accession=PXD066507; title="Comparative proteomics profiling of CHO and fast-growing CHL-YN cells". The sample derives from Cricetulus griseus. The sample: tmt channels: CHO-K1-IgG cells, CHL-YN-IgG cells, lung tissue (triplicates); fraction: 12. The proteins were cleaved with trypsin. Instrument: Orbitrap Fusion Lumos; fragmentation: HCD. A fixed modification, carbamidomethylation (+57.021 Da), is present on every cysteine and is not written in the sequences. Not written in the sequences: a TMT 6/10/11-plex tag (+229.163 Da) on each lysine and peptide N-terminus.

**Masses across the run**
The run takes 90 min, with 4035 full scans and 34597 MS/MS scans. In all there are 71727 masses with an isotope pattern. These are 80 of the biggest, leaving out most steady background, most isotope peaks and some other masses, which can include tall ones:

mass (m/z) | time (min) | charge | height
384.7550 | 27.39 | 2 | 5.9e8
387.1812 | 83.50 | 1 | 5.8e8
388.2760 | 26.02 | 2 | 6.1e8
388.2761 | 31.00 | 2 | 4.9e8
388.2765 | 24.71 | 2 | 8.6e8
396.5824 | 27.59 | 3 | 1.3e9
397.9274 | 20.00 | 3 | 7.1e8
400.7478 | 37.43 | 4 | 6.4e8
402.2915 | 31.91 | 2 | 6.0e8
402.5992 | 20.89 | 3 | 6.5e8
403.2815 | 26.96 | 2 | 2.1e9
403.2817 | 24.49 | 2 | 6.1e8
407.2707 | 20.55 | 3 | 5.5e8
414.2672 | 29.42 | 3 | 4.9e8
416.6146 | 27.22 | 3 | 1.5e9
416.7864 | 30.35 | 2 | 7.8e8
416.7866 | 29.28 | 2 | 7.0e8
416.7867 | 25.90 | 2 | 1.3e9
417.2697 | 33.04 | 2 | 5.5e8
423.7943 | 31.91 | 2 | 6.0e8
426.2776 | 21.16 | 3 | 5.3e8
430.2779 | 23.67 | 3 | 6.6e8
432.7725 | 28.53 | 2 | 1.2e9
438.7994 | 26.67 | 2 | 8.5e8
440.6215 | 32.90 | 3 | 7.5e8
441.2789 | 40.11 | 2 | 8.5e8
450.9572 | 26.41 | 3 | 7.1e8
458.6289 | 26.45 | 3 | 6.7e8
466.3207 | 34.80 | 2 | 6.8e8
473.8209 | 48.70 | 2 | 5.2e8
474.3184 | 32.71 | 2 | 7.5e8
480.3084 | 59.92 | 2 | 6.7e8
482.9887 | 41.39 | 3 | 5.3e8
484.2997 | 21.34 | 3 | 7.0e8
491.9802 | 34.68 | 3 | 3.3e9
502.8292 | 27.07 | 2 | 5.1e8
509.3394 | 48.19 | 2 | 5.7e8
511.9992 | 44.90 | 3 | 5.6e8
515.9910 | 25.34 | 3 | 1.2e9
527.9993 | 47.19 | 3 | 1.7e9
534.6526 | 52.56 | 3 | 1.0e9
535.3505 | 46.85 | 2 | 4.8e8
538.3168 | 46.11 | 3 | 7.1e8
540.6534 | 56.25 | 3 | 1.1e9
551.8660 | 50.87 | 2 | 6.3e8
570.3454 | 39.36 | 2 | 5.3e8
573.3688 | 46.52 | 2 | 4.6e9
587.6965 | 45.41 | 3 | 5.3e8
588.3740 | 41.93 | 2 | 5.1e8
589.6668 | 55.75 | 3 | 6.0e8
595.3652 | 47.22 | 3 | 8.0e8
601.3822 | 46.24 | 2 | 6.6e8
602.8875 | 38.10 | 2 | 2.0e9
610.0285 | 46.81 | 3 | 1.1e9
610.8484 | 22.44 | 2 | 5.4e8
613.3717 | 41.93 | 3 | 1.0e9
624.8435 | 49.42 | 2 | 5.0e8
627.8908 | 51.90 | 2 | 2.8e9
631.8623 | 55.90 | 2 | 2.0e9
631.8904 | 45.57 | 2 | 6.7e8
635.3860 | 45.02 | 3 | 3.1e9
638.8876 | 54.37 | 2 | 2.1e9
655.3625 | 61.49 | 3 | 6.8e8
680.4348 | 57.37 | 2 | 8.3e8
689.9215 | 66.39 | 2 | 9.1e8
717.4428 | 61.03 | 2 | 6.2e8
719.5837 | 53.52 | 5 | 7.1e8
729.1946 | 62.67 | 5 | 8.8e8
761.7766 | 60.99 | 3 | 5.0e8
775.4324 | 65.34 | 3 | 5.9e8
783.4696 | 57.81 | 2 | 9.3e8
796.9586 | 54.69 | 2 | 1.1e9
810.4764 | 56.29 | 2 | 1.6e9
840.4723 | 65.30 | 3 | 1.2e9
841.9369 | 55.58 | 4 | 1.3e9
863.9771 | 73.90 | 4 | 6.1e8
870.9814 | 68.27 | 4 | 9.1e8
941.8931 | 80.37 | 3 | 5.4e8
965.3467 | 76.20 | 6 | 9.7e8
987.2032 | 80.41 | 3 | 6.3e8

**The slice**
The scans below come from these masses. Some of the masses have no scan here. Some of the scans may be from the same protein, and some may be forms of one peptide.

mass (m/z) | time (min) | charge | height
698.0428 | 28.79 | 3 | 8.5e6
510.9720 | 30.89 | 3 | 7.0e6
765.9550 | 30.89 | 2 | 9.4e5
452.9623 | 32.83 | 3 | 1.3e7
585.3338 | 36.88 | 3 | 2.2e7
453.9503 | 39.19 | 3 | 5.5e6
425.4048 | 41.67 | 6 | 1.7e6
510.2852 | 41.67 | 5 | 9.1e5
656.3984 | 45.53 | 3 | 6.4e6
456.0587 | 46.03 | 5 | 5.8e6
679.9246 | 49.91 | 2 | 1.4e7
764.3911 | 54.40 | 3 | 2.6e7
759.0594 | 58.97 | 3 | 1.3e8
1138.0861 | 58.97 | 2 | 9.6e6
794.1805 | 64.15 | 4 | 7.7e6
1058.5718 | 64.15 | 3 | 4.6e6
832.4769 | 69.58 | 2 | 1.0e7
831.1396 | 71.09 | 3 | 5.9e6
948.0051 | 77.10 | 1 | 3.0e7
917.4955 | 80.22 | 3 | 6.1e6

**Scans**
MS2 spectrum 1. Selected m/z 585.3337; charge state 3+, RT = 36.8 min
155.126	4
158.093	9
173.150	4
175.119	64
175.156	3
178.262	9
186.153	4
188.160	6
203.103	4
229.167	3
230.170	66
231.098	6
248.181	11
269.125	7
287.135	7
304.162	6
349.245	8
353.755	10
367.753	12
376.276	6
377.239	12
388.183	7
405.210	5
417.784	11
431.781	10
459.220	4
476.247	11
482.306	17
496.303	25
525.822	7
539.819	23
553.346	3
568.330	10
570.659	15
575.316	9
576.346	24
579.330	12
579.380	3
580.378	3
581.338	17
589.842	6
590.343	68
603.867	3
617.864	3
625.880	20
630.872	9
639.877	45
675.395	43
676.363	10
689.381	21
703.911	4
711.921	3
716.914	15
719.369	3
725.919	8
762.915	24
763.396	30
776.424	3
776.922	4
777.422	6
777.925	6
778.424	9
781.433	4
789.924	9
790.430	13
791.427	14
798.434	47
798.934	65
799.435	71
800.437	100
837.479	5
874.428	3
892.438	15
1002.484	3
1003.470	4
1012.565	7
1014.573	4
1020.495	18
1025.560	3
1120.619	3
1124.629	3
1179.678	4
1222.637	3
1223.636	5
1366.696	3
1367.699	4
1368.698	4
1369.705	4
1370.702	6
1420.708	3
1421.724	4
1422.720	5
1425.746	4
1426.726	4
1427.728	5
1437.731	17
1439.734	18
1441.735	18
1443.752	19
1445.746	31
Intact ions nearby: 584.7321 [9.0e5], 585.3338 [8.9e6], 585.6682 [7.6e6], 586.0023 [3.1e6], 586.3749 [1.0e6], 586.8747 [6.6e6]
Fragment matches:
y1: 175.119
y2: 304.162
y3: 405.210
y4: 476.247
y5: 575.316
y6: 676.363
y7: 763.396
y8: 892.438
y9: 1020.495
y10^2: 689.381
b1: 377.239
b2^2: 367.753
b3^2: 431.781
b4^2: 496.303
b5^2: 539.819
b6: 1179.678
b6^2: 590.343
b7^2: 639.877
b8^2: 675.395
b9^2: 725.919
y1-NH3: 158.093
y2-NH3: 287.135
y3-NH3: 388.183
y4-NH3: 459.220
y8-H2O: 874.428
y9-H2O: 1002.484
y9-NH3: 1003.470
b6-H2O^2: 581.338
b7-H2O^2: 630.872
b9-H2O^2: 716.914
b10-H2O^2: 781.433
a1: 349.245
precursor-H2O^3: 579.330
TE-CO internal: 203.103
TE internal: 231.098
whole tag: 230.170
Top candidate: FKQESTVATER (99%)
From: Pinin (Pnn, A0A8C2M8W9)

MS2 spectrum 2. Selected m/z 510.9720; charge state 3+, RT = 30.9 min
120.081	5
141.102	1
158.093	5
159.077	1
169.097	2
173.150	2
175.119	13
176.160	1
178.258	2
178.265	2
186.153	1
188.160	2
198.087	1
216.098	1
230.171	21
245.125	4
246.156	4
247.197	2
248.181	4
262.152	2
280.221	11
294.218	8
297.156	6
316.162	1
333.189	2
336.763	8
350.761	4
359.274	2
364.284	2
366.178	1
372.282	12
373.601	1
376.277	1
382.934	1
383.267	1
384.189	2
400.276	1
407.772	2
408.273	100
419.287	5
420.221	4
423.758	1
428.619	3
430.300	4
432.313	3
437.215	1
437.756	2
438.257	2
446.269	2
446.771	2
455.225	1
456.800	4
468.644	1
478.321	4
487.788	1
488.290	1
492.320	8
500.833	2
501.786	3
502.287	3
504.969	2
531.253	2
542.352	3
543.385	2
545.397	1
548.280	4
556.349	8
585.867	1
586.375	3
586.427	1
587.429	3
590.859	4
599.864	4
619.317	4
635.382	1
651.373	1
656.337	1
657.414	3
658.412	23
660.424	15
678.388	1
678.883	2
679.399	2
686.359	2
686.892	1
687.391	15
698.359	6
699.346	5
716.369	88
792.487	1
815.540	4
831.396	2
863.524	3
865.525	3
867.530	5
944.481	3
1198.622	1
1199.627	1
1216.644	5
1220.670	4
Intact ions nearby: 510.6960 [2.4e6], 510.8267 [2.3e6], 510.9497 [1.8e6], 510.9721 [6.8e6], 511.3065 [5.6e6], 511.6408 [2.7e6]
Fragment matches:
y1: 175.119
y2: 262.152
y3: 333.189
y4: 420.221
y5: 548.280
y6: 619.317
y7: 716.369
y8: 831.396
y9: 944.481
b1: 587.429
b1^2: 294.218
b2^2: 350.761
b3: 815.540
b3^2: 408.273
b4^2: 456.800
b5^2: 492.320
b6^2: 556.349
b7^2: 599.864
b8^2: 635.382
y1-NH3: 158.093
y2-NH3: 245.125
y3-NH3: 316.162
y5-NH3: 531.253
y7-H2O: 698.359
y7-NH3: 699.346
b7-H2O^2: 590.859
precursor-H2O^3: 504.969
PA-CO internal: 141.102
SA internal: 159.077
PA internal: 169.097
QS-H2O internal: 198.087
QS internal: 216.098
PAQ internal: 297.156
PAQS internal: 384.189
PAQSA internal: 455.225
whole tag: 230.171
Top candidate: KLDPAQSASR (99%)
From: Spectrin alpha chain, non-erythrocytic 1 (Sptan1, A0A8C2QFY8)

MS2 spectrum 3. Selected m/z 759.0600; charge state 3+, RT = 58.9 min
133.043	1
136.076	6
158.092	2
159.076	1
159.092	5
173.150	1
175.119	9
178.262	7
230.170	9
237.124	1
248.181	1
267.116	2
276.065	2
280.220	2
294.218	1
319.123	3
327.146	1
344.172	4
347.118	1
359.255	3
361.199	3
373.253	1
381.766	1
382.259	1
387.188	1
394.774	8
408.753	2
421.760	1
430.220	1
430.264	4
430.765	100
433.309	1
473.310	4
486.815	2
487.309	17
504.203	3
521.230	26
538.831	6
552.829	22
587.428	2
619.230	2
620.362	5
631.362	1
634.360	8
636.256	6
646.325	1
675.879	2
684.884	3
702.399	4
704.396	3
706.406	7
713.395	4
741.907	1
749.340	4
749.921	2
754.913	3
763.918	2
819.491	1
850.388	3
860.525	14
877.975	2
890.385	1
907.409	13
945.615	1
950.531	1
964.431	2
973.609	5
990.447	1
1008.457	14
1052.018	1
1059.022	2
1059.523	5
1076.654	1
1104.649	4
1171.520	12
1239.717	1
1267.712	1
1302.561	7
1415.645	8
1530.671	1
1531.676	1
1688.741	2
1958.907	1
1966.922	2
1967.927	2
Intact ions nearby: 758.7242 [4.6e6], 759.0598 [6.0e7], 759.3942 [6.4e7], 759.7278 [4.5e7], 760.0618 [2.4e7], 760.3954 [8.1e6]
Fragment matches:
y1: 175.119
y2: 361.199
y3: 521.230
y4: 636.256
y5: 749.340
y6: 850.388
y7: 907.409
y8: 1008.457
y9: 1171.520
y10: 1302.561
y11: 1415.645
y12: 1530.671
y14: 1688.741
b1: 587.428
b1^2: 294.218
b3^2: 373.253
b4: 860.525
b4^2: 430.765
b5: 973.609
b5^2: 487.309
b6: 1104.649
b6^2: 552.829
b7: 1267.712
b7^2: 634.360
b8^2: 684.884
b9^2: 713.395
b10^2: 763.918
b12^2: 877.975
y1-NH3: 158.092
y2-NH3: 344.172
y3-NH3: 504.203
y4-NH3: 619.230
y7-NH3: 890.385
y8-H2O: 990.447
b4-H2O^2: 421.760
b8-H2O^2: 675.879
b9-H2O^2: 704.396
b10-H2O^2: 754.913
a5: 945.615
a6: 1076.654
a7: 1239.717
GT internal: 159.076
DC internal: 276.065
CW-CO internal: 319.123
CW internal: 347.118
GTDI internal: 387.188
immonium C(cam): 133.043
immonium Y: 136.076
immonium W: 159.092
whole tag: 230.170
y12 isotope: 1531.676
Top candidate: KGTDIMYTGTIDCWR (99%)
From: ADP/ATP translocase (Slc25a5, A0A8C2LJ81)

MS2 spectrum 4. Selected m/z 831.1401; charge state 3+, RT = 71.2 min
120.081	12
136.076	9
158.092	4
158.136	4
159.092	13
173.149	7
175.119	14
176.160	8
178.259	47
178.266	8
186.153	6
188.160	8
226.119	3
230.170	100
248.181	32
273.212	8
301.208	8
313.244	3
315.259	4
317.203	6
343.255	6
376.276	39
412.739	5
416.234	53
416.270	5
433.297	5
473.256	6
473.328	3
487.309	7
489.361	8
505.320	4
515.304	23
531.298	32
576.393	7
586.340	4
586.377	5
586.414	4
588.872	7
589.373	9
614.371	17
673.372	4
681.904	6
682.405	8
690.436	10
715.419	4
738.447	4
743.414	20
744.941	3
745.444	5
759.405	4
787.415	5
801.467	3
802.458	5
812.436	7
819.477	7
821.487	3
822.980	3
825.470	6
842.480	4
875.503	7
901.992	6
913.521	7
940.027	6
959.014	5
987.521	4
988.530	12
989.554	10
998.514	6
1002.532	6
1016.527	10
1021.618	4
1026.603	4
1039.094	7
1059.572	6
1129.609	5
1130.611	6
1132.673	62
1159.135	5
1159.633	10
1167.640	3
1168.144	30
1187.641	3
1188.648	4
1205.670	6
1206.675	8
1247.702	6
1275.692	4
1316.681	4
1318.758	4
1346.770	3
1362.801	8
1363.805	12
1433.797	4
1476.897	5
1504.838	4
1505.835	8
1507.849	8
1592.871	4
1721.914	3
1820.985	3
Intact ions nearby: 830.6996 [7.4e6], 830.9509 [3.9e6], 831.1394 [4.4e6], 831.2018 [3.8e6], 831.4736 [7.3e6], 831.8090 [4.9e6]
Fragment matches:
y1: 376.276
y2: 489.361
y3: 576.393
y4: 690.436
y5: 819.477
y6^2: 588.872
y8: 1362.801
y8^2: 681.904
y9^2: 738.447
b1: 301.208
b2: 416.234
b3: 515.304
b4: 614.371
b5: 743.414
b7: 1016.527
b8: 1129.609
y5-H2O: 801.467
y5-NH3: 802.458
y10-NH3^2: 822.980
b6-H2O: 812.436
b7-H2O: 998.514
a1: 273.212
a3: 487.309
a4: 586.377
a5: 715.419
a7: 988.530
precursor-NH3^3: 825.470
GEKE internal: 673.372
immonium W: 159.092
whole tag: 230.170
y6^2 isotope: 589.373
y8^2 isotope: 682.405
b8 isotope: 1130.611
y8 isotope: 1363.805
Top candidate: ADVVESWIGEKENSLK (99%)
From: Spectrin alpha chain, non-erythrocytic 1 (Sptan1, A0A8C2QFY8)

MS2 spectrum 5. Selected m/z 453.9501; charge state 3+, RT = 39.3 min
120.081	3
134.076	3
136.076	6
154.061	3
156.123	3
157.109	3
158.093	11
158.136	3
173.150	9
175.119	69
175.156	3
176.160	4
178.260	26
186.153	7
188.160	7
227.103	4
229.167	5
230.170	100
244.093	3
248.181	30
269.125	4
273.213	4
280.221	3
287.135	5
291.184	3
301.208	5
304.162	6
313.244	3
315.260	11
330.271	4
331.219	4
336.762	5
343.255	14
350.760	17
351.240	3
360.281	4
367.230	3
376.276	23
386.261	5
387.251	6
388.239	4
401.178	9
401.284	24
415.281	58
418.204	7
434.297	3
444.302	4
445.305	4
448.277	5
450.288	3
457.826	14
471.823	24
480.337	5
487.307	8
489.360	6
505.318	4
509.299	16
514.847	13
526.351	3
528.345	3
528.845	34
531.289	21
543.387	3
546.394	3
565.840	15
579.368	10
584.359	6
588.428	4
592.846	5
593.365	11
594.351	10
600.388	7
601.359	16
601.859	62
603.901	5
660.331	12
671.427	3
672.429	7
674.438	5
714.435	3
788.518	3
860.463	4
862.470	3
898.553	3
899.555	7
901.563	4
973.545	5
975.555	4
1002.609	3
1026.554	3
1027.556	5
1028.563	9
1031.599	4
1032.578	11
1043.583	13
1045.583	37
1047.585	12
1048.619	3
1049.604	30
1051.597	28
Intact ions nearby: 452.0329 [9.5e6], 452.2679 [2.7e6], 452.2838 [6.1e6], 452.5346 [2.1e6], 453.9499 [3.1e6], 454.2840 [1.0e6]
Fragment matches:
y1: 175.119
y2: 304.162
y3: 418.204
y4: 531.289
y5: 660.331
y6^2: 509.299
b1: 343.255
b2^2: 350.760
b3^2: 415.281
b4^2: 471.823
b5^2: 528.845
b6^2: 593.365
y1-H2O: 157.109
y1-NH3: 158.093
y2-NH3: 287.135
y3-NH3: 401.178
b6-H2O^2: 584.359
a1: 315.260
precursor-NH3^3: 448.277
KEL internal: 600.388
KELN internal: 714.435
whole tag: 230.170
Top candidate: IKELNER (45%); IKEINER (45%); LKELNER (10%)
I/L variants: identical fragment masses.
From: Spectrin alpha chain, non-erythrocytic 1 (Sptan1, A0A8C2QFY8)

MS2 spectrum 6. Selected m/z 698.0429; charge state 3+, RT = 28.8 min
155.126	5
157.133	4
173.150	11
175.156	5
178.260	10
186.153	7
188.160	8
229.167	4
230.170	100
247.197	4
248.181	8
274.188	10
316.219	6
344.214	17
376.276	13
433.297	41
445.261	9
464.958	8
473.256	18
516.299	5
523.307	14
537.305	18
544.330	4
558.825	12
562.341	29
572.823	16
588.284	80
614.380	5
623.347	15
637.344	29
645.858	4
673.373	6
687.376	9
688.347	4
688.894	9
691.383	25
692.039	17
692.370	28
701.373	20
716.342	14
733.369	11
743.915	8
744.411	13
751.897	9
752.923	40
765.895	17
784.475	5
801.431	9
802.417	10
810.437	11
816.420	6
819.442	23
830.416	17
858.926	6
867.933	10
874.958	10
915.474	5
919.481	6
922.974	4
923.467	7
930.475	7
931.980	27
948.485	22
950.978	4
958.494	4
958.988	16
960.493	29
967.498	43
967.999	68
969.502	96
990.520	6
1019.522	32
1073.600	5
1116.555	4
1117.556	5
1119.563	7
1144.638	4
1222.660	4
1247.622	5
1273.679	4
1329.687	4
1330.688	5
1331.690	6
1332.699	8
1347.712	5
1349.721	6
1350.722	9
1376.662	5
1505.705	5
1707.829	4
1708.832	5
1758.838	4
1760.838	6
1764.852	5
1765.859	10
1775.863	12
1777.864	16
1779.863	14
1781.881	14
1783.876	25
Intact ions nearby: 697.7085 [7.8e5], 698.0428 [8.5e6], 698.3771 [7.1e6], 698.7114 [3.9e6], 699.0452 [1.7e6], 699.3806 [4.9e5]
Fragment matches:
y1: 376.276
y2: 433.297
y3: 562.341
y4: 691.383
y5: 819.442
y6: 948.485
y7: 1019.522
y8^2: 688.894
y9^2: 752.923
y10^2: 810.437
y11^2: 874.958
b1: 344.214
b2: 473.256
b3: 588.284
b4: 716.342
b5: 1073.600
b5^2: 537.305
b6: 1144.638
b6^2: 572.823
b7: 1273.679
b7^2: 637.344
b8^2: 701.373
b9^2: 765.895
b10^2: 830.416
b11^2: 858.926
y3-H2O: 544.330
y4-H2O: 673.373
y5-H2O: 801.431
y5-NH3: 802.417
y6-H2O: 930.475
y9-H2O^2: 743.915
y9-NH3^2: 744.411
a1: 316.219
a2: 445.261
a4: 688.347
precursor-H2O^3: 692.039
precursor-NH3^3: 692.370
whole tag: 230.170
Top candidate: NEDQKAEQEEGK (99%)
From: Pinin (Pnn, A0A8C2M8W9)

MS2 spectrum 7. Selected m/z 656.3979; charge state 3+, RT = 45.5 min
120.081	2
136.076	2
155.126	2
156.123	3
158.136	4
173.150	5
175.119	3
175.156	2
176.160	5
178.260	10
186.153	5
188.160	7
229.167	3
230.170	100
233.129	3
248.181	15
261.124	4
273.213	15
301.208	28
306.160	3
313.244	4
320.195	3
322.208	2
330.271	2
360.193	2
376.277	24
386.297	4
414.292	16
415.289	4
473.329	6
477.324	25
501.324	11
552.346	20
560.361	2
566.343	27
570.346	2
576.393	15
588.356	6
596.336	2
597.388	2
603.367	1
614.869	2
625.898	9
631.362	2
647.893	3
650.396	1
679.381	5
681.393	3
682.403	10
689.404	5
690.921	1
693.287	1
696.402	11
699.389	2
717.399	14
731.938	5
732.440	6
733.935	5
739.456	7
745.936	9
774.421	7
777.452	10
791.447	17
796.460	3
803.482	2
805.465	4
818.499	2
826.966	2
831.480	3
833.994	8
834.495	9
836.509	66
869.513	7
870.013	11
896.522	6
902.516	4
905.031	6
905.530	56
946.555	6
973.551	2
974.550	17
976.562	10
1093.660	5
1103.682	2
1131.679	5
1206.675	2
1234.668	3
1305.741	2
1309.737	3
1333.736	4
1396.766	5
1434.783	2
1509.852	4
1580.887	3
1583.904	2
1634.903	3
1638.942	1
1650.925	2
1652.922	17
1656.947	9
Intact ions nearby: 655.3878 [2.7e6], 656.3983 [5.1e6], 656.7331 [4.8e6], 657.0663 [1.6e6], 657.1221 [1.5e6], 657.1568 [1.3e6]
Fragment matches:
y1: 376.277
y2: 477.324
y3: 576.393
y4: 739.456
y5: 836.509
y6^2: 597.388
y7^2: 625.898
y9^2: 733.935
y10^2: 777.452
y11^2: 833.994
b1: 301.208
b2: 414.292
b3: 501.324
b4: 588.356
b5: 717.399
b6: 774.421
b7: 1131.679
b7^2: 566.343
b8^2: 614.869
b9^2: 696.402
b10^2: 745.936
b11^2: 796.460
y5-H2O: 818.499
b4-H2O: 570.346
b5-H2O: 699.389
a1: 273.213
a2: 386.297
a3: 473.329
a4: 560.361
a5: 689.404
a7: 1103.682
precursor-H2O^3: 650.396
PY-CO internal: 233.129
PY internal: 261.124
PYV internal: 360.193
GK internal: 415.289
SEGK internal: 631.362
immonium Y: 136.076
whole tag: 230.170
y11^2 isotope: 834.495
Top candidate: ALSSEGKPYVTK (99%)
From: Spectrin alpha chain, non-erythrocytic 1 (Sptan1, A0A8C2QFY8)

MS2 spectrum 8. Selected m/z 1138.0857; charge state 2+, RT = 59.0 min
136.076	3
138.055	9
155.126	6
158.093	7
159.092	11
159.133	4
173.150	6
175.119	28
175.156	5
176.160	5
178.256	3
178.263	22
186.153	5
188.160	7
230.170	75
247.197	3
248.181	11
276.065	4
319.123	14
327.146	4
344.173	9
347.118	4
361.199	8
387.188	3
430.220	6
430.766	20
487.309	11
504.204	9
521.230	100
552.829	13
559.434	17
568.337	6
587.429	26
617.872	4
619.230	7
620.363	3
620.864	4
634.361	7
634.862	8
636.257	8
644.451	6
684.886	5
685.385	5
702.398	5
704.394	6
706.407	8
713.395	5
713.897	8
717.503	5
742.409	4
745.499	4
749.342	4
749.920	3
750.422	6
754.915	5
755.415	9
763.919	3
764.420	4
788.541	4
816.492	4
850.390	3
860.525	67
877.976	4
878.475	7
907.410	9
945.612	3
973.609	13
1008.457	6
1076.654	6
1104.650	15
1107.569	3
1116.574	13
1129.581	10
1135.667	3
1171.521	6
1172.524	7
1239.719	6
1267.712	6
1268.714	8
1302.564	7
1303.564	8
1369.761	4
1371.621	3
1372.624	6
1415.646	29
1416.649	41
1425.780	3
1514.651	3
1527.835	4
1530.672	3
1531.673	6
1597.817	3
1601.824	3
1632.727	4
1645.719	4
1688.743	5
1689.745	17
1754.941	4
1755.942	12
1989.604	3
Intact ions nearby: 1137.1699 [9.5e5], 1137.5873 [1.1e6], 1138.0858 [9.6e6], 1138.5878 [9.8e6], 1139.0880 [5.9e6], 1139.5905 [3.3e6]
The same neutral mass as scan 3, in a different charge state and at about the same time. Recurring here: scan 3's y6, y7, y8, y9, y10, y11, y12 and y14.
Fragment matches:
y1: 175.119
y2: 361.199
y3: 521.230
y4: 636.257
y5: 749.342
y6: 850.390
y7: 907.410
y8: 1008.457
y9: 1171.521
y10: 1302.564
y11: 1415.646
y12: 1530.672
y14: 1688.743
b1: 587.429
b2: 644.451
b3: 745.499
b4: 860.525
b5: 973.609
b6: 1104.650
b7: 1267.712
b7^2: 634.361
b8^2: 684.886
b9: 1425.780
b9^2: 713.395
b10^2: 763.919
b12: 1754.941
b12^2: 877.976
y1-NH3: 158.093
y2-NH3: 344.173
y3-NH3: 504.204
y4-NH3: 619.230
b9-H2O^2: 704.394
b10-H2O^2: 754.915
a1: 559.434
a3: 717.503
a5: 945.612
a6: 1076.654
a7: 1239.719
precursor-NH3^2: 1129.581
DC internal: 276.065
CW-CO internal: 319.123
CW internal: 347.118
GTDI internal: 387.188
immonium Y: 136.076
immonium W: 159.092
whole tag: 230.170
b7^2 isotope: 634.862
b8^2 isotope: 685.385
b10^2 isotope: 764.420
b12^2 isotope: 878.475
y9 isotope: 1172.524
b7 isotope: 1268.714
y10 isotope: 1303.564
y11 isotope: 1416.649
Top candidate: KGTDIMYTGTIDCWR (99%)
From: ADP/ATP translocase (Slc25a5, A0A8C2LJ81)

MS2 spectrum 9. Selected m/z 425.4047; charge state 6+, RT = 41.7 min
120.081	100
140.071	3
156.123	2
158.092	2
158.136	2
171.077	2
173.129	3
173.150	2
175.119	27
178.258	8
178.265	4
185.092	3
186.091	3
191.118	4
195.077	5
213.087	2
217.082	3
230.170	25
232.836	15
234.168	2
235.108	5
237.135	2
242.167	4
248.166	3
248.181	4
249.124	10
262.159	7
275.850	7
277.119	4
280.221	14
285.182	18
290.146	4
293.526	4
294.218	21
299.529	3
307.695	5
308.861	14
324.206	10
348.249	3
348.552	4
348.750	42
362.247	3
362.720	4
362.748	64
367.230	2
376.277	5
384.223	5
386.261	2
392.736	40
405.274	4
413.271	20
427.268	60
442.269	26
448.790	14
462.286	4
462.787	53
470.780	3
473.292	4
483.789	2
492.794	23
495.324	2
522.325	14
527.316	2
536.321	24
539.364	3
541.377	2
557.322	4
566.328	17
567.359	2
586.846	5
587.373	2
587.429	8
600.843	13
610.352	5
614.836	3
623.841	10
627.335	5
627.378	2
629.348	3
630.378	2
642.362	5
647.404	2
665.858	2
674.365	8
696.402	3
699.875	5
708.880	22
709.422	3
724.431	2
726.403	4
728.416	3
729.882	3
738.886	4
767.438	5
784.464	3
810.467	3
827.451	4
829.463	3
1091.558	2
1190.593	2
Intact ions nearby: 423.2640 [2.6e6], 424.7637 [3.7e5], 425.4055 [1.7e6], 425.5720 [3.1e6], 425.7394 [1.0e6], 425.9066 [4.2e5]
Fragment matches:
y1: 175.119
y2: 290.146
y3: 647.404
y3^2: 324.206
y4: 784.464
y4^2: 392.736
y4^3: 262.159
y5^2: 442.269
y6^2: 492.794
y7^2: 566.328
y8^2: 623.841
y9^2: 674.365
y10^2: 738.886
b1: 587.429
b1^2: 294.218
b2^2: 362.748
b2^3: 242.167
b3^2: 427.268
b3^3: 285.182
b4^2: 462.787
b4^3: 308.861
b5^2: 536.321
b6^2: 600.843
b8^2: 708.880
y1-NH3: 158.092
y3-NH3: 630.378
y4-NH3: 767.438
y4-NH3^2: 384.223
y6-H2O^2: 483.789
y7-H2O^2: 557.322
y8-H2O^2: 614.836
y9-NH3^2: 665.858
y10-H2O^2: 729.882
b5-H2O^2: 527.316
b7-H2O^2: 642.362
b8-H2O^2: 699.875
TD internal: 217.082
VH internal: 237.135
FT internal: 249.124
FE internal: 277.119
KD internal: 473.292
HK internal: 495.324
HKD internal: 610.352
VHKD internal: 709.422
immonium F: 120.081
whole tag: 230.170
Top candidate: KHEAFETDFTVHKDR (99%)
From: Spectrin alpha chain, non-erythrocytic 1 (Sptan1, A0A8C2QFY8)

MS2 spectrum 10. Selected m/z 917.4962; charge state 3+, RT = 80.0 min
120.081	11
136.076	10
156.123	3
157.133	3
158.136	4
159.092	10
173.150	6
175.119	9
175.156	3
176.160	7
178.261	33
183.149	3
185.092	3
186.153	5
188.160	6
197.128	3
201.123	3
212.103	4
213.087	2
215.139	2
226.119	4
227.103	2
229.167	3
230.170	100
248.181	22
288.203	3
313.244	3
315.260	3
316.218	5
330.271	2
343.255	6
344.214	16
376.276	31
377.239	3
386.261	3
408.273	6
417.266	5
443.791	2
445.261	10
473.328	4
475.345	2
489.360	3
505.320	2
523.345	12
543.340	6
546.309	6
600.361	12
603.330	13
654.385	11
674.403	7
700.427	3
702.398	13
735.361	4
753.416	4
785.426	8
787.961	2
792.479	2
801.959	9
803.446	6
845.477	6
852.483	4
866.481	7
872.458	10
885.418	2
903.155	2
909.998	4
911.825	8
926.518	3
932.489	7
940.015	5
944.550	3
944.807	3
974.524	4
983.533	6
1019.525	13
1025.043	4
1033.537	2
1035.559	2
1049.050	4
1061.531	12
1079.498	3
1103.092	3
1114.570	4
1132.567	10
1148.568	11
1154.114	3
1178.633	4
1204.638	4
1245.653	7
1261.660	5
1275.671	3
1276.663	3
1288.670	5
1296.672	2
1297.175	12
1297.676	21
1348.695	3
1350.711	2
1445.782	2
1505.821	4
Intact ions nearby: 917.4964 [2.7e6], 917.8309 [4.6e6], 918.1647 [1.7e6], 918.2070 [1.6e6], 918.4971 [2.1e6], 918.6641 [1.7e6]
Fragment matches:
y1: 376.276
y2: 523.345
y3: 654.385
y4: 785.426
y5: 872.458
y6: 1019.525
y7: 1148.568
y8: 1505.821
y8^2: 753.416
y10^2: 845.477
y11^2: 909.998
y12^2: 974.524
y13^2: 1025.043
y15^2: 1103.092
b1: 344.214
b2: 445.261
b3: 546.309
b4: 603.330
b5: 702.398
b6: 803.446
b7: 932.489
b8: 1061.531
b9: 1132.567
b10: 1245.653
b11^2: 801.959
b12^2: 866.481
b13^2: 940.015
b14^2: 983.533
b15^2: 1049.050
b16^2: 1114.570
a1: 316.218
a2: 417.266
a5: 674.403
a8: 1033.537
precursor-NH3^3: 911.825
VT internal: 201.123
immonium F: 120.081
whole tag: 230.170
Top candidate: NTTGVTEEALKEFSMMFK (99%)
From: Spectrin alpha chain, non-erythrocytic 1 (Sptan1, A0A8C2QFY8)

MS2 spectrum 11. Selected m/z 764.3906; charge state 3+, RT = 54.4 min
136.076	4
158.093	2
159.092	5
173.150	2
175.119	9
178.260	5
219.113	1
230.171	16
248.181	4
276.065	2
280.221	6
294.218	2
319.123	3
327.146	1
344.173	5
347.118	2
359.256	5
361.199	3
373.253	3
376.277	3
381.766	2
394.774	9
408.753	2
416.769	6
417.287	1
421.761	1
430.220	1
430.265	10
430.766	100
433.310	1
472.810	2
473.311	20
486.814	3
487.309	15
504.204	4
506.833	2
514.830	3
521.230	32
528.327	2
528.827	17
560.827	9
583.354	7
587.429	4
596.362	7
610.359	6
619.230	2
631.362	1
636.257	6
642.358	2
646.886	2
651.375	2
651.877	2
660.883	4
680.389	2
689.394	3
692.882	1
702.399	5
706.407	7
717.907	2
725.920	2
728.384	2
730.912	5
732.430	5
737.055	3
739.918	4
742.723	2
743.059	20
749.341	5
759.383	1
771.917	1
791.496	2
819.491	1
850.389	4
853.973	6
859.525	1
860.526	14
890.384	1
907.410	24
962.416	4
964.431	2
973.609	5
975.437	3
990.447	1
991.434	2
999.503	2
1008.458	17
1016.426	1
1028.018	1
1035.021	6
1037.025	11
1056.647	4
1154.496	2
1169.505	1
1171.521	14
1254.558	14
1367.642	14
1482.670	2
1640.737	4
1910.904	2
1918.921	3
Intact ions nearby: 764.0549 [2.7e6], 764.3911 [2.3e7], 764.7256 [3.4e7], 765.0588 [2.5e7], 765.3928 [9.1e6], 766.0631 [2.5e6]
Against scan 3, this peptide measures about 15.99 Da heavier. Recurring here: that scan's y2, y3, y4, y5, y6, y7, y8 and y9. Moved by the same mass, divided by the ion's charge: that scan's b6^2 to 560.827, b7^2 to 642.358, b8^2 to 692.882, b10^2 to 771.917.
Fragment matches:
y1: 175.119
y2: 361.199
y3: 521.230
y4: 636.257
y5: 749.341
y6: 850.389
y7: 907.410
y8: 1008.458
y9: 1171.521
b1: 587.429
b1^2: 294.218
b3^2: 373.253
b4: 860.526
b4^2: 430.766
b5: 973.609
b5^2: 487.309
b6^2: 560.827
b7^2: 642.358
b8^2: 692.882
b10^2: 771.917
y1-NH3: 158.093
y2-NH3: 344.173
y3-NH3: 504.204
y4-NH3: 619.230
y7-NH3: 890.384
y8-H2O: 990.447
y8-NH3: 991.434
y9-NH3: 1154.496
y10-CH4SO: 1254.558
y11-CH4SO: 1367.642
y12-CH4SO: 1482.670
y14-CH4SO: 1640.737
b4-H2O^2: 421.761
b6-CH4SO: 1056.647
precursor-CH4SO^3: 743.059
DC internal: 276.065
CW-CO internal: 319.123
CW internal: 347.118
immonium Y: 136.076
immonium W: 159.092
whole tag: 230.171
Top candidate: KGTDIM[Oxidation]YTGTIDCWR (99%)
From: ADP/ATP translocase (Slc25a5, A0A8C2LJ81)

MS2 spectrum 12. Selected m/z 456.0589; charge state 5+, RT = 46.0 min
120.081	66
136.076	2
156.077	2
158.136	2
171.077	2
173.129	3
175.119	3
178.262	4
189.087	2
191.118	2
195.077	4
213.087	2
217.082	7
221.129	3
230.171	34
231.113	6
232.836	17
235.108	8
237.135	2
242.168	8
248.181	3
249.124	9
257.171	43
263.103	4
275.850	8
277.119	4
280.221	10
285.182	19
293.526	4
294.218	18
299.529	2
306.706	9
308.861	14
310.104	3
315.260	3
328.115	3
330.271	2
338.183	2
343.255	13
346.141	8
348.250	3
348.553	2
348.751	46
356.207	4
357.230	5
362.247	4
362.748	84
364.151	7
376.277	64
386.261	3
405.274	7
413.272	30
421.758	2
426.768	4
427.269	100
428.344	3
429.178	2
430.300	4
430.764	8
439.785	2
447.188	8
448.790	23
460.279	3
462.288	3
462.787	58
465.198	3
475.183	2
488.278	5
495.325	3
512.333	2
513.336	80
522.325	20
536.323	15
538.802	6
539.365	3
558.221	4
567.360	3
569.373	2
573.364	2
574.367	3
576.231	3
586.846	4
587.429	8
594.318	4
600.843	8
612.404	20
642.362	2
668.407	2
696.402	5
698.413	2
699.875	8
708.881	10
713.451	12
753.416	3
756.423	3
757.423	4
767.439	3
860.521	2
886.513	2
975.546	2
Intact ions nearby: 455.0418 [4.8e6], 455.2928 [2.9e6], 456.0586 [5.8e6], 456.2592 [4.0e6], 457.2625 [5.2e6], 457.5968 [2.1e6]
Against scan 9, the neutral mass is about 271.13 Da lighter. Shared peaks include scan 9's b2^3, b3^2, b3^3, b4^2, b4^3, b5^2, b6^2 and b8^2. Moved by the same mass, divided by the ion's charge: that scan's y3 to 376.277 (y1 here), y4 to 513.336 (y2 here), y4^2 to 257.171 (y2^2 here), y5^2 to 306.706 (y3^2 here), y6^2 to 357.230 (y4^2 here).
Fragment matches:
y1: 376.277
y2: 513.336
y2^2: 257.171
y3: 612.404
y3^2: 306.706
y4: 713.451
y4^2: 357.230
y5: 860.521
y5^2: 430.764
y6: 975.546
y6^2: 488.278
y7^2: 538.802
b1: 587.429
b1^2: 294.218
b2^2: 362.748
b2^3: 242.168
b3^2: 427.269
b3^3: 285.182
b4^2: 462.787
b4^3: 308.861
b5^2: 536.323
b6^2: 600.843
b8^2: 708.881
y2-H2O: 495.325
y5-H2O^2: 421.758
y8-H2O^2: 594.318
b7-H2O^2: 642.362
b8-H2O^2: 699.875
TD-CO internal: 189.087
TD internal: 217.082
FT-CO internal: 221.129
FT-H2O internal: 231.113
DF-CO internal: 235.108
VH internal: 237.135
FT internal: 249.124
DF internal: 263.103
FE internal: 277.119
TVH internal: 338.183
TDF-H2O internal: 346.141
TDF internal: 364.151
TDFT internal: 465.198
immonium F: 120.081
whole tag: 230.171
Top candidate: KHEAFETDFTVHK (99%)
From: Spectrin alpha chain, non-erythrocytic 1 (Sptan1, A0A8C2QFY8)

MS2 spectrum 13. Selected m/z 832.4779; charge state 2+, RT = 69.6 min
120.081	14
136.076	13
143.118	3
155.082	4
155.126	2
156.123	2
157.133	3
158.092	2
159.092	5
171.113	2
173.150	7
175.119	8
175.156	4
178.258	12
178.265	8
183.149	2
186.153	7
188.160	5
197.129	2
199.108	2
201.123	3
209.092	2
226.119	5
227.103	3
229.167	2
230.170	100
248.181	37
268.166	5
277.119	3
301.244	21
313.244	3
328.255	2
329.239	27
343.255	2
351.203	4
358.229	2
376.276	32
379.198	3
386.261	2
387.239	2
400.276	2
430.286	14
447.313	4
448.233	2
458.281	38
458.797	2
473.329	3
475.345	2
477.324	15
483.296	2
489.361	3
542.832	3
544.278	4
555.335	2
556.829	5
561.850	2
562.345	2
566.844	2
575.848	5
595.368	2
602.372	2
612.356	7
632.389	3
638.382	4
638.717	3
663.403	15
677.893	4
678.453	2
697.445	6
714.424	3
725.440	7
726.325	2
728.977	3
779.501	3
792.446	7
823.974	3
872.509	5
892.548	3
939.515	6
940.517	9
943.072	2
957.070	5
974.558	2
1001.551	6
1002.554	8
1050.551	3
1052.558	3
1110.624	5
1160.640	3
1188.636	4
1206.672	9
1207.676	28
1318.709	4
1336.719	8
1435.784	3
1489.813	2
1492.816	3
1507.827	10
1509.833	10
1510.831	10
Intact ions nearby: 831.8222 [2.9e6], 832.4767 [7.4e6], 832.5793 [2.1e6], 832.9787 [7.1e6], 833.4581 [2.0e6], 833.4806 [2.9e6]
Fragment matches:
y1: 376.276
y2: 477.324
y3: 663.403
y4: 792.446
y5: 939.515
y8: 1206.672
b1: 329.239
b2: 458.281
b3: 555.335
b4: 612.356
b5: 725.440
b6: 872.509
b7: 1001.551
a1: 301.244
a2: 430.286
a5: 697.445
PGL internal: 268.166
PGLFE internal: 544.278
immonium F: 120.081
immonium W: 159.092
whole tag: 230.170
Top candidate: VEPGLFEWTK (99%)
From: Ubiquitin-associated and SH3 domain-containing protein B (A0A8C2MYV9)

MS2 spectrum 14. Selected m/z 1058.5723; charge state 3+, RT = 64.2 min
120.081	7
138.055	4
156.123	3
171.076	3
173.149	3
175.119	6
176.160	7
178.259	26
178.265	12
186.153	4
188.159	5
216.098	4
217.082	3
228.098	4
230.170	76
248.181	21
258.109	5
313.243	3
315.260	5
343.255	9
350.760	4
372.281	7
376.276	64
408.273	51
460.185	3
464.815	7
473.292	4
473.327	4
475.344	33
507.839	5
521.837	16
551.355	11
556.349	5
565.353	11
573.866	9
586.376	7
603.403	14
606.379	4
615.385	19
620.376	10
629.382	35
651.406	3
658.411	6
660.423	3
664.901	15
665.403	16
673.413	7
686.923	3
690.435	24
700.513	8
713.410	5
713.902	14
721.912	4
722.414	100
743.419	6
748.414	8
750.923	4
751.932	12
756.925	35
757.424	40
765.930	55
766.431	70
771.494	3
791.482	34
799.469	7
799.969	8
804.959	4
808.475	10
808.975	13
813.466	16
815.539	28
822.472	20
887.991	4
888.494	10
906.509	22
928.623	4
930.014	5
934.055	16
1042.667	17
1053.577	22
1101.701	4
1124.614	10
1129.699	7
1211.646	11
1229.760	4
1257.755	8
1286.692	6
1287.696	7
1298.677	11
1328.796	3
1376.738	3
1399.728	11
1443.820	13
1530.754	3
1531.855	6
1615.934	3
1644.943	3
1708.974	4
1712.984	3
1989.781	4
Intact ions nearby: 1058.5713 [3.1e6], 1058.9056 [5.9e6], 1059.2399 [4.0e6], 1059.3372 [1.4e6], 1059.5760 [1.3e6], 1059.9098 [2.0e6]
Fragment matches:
y1: 376.276
y2: 475.344
y3: 603.403
y4: 690.435
y5: 791.482
y6: 906.509
y7: 1053.577
y8: 1124.614
y9: 1211.646
y10: 1298.677
y11: 1399.728
y12: 1530.754
b1: 343.255
b2: 700.513
b2^2: 350.760
b3: 815.539
b3^2: 408.273
b4: 928.623
b4^2: 464.815
b5: 1042.667
b5^2: 521.837
b6: 1129.699
b6^2: 565.353
b7: 1257.755
b7^2: 629.382
b8: 1328.796
b8^2: 664.901
b9: 1443.820
b9^2: 722.414
b10^2: 765.930
b11^2: 822.472
b12^2: 887.991
y3-NH3: 586.376
y4-NH3: 673.413
y6-H2O: 888.494
b6-H2O^2: 556.349
b7-H2O^2: 620.376
b9-H2O^2: 713.410
b9-NH3^2: 713.902
b10-H2O^2: 756.925
b11-H2O^2: 813.466
a1: 315.260
a6: 1101.701
a7: 1229.760
SQ internal: 216.098
DT internal: 217.082
KD internal: 473.292
immonium F: 120.081
whole tag: 230.170
b8^2 isotope: 665.403
b10-H2O^2 isotope: 757.424
b10^2 isotope: 766.431
Top candidate: LKDLNSQADSLMTSSAFDTSQVK (99%)
From: Spectrin alpha chain, non-erythrocytic 1 (Sptan1, A0A8C2QFY8)

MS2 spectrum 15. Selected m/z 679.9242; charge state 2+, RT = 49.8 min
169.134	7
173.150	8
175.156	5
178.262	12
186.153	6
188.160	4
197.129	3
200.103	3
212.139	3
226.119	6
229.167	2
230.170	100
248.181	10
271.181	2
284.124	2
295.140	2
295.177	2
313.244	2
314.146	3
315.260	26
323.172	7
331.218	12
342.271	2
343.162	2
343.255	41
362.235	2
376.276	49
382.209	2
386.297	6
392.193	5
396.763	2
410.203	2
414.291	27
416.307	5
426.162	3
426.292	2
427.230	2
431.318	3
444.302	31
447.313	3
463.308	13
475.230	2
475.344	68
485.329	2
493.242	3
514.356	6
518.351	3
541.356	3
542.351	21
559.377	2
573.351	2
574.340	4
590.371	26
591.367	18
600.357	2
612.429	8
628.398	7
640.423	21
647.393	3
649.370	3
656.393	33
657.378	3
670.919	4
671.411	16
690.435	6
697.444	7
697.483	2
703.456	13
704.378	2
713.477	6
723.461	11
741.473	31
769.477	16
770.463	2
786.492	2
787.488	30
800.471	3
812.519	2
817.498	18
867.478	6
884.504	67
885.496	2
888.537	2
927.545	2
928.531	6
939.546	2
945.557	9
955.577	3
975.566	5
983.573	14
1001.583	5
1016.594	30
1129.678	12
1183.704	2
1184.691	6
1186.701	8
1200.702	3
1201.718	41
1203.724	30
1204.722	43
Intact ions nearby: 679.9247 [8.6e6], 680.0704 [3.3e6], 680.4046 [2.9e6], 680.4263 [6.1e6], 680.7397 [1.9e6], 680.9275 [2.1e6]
Fragment matches:
y1: 376.276
y2: 475.344
y3: 590.371
y4: 703.456
y5: 817.498
y6: 945.557
y7: 1016.594
b1: 343.255
b2: 414.291
b3: 542.351
b4: 656.393
b5: 769.477
b6: 884.504
b7: 983.573
y3-NH3: 573.351
y5-NH3: 800.471
y6-H2O: 927.545
y6-NH3: 928.531
b6-NH3: 867.478
a1: 315.260
a2: 386.297
a3: 514.356
a4: 628.398
a7: 955.577
precursor-H2O^2: 670.919
precursor-NH3^2: 671.411
AQ internal: 200.103
AQN internal: 314.146
NID internal: 343.162
AQNI internal: 427.230
whole tag: 230.170
Top candidate: LAQNIDVK (99%)
From: Ubiquitin-associated and SH3 domain-containing protein B (A0A8C2MYV9)
Likely also present: TLPVTPPQSTPVQSK [z=3] - b2 444.302, y2 463.308, b3 541.356, y3 591.367, b4 640.423, y4 690.435, b5 741.473, y5 787.488, y6 888.537, y7 975.566

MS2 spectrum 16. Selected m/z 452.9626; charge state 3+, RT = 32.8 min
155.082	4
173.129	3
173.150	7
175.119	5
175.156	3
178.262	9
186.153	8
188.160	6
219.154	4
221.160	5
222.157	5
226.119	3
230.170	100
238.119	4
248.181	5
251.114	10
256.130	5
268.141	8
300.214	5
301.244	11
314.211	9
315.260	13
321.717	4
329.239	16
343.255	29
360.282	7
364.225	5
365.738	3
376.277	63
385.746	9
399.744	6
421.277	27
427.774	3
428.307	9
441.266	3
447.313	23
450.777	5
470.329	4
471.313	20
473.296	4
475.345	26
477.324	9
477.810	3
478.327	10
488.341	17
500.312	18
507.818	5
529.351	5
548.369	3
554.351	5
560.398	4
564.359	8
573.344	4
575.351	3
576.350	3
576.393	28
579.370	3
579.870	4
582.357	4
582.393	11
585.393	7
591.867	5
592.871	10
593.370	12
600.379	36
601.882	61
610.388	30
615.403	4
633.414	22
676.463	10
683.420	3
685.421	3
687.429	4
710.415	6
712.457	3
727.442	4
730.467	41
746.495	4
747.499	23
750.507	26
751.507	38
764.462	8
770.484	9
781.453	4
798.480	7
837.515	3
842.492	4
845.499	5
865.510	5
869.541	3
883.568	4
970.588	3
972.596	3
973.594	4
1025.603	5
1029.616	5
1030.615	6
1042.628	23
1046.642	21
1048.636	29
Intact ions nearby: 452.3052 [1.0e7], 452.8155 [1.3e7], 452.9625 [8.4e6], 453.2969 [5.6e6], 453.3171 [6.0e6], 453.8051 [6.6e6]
Fragment matches:
y1: 376.277
y2: 475.345
y3: 576.393
y4: 633.414
y5: 730.467
y5^2: 365.738
y7^2: 507.818
b1: 343.255
b2: 471.313
b3^2: 314.211
y4-H2O: 615.403
y5-H2O: 712.457
y6-NH3: 869.541
b3-NH3: 610.388
b5-NH3: 764.462
b6-NH3: 865.510
a1: 315.260
PGT-H2O internal: 238.119
PGT internal: 256.130
whole tag: 230.170
Top candidate: LQRPGTVK (99%)
From: Ubiquitin-associated and SH3 domain-containing protein B (A0A8C2MYV9)

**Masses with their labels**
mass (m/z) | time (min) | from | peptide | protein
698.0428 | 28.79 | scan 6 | NEDQKAEQEEGK | Pnn
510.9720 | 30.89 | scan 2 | KLDPAQSASR | Sptan1
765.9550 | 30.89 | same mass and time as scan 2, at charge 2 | KLDPAQSASR | Sptan1
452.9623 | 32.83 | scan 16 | LQRPGTVK | Ubiquitin-associated and SH3 domain-containing protein B (A0A8C2MYV9)
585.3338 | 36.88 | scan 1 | FKQESTVATER | Pnn
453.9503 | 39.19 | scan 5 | IKELNER (I or L uncertain) | Sptan1
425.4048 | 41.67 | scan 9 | KHEAFETDFTVHKDR | Sptan1
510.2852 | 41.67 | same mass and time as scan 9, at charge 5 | KHEAFETDFTVHKDR | Sptan1
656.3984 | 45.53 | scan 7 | ALSSEGKPYVTK | Sptan1
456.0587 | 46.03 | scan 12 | KHEAFETDFTVHK | Sptan1
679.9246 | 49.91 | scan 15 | LAQNIDVK | Ubiquitin-associated and SH3 domain-containing protein B (A0A8C2MYV9)
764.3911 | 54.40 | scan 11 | KGTDIM[Oxidation]YTGTIDCWR | Slc25a5
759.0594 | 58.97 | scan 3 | KGTDIMYTGTIDCWR | Slc25a5
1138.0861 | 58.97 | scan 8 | KGTDIMYTGTIDCWR | Slc25a5
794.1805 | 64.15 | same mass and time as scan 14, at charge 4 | LKDLNSQADSLMTSSAFDTSQVK | Sptan1
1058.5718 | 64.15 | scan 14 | LKDLNSQADSLMTSSAFDTSQVK | Sptan1
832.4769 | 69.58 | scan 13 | VEPGLFEWTK | Ubiquitin-associated and SH3 domain-containing protein B (A0A8C2MYV9)
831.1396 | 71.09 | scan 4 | ADVVESWIGEKENSLK | Sptan1
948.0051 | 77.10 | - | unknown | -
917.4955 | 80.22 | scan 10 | NTTGVTEEALKEFSMMFK | Sptan1

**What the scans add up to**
- Scans 1 and 6: 2 peptides of Pinin (Pnn, A0A8C2M8W9). These scans cover residues 156-166 and 300-311 of its 726 residues.
- Scans 2, 4, 5, 7, 9, 10, 12 and 14: 8 peptides of Spectrin alpha chain, non-erythrocytic 1 (Sptan1, A0A8C2QFY8). These scans cover residues 1023-1032, 1208-1214, 1719-1741, 1916-1930, 1990-2005, 2342-2359 and 2441-2452 of its 2498 residues.
- Scans 13, 15 and 16: 3 peptides of Ubiquitin-associated and SH3 domain-containing protein B (A0A8C2MYV9). These scans cover residues 18-25, 219-226 and 484-493 of its 638 residues.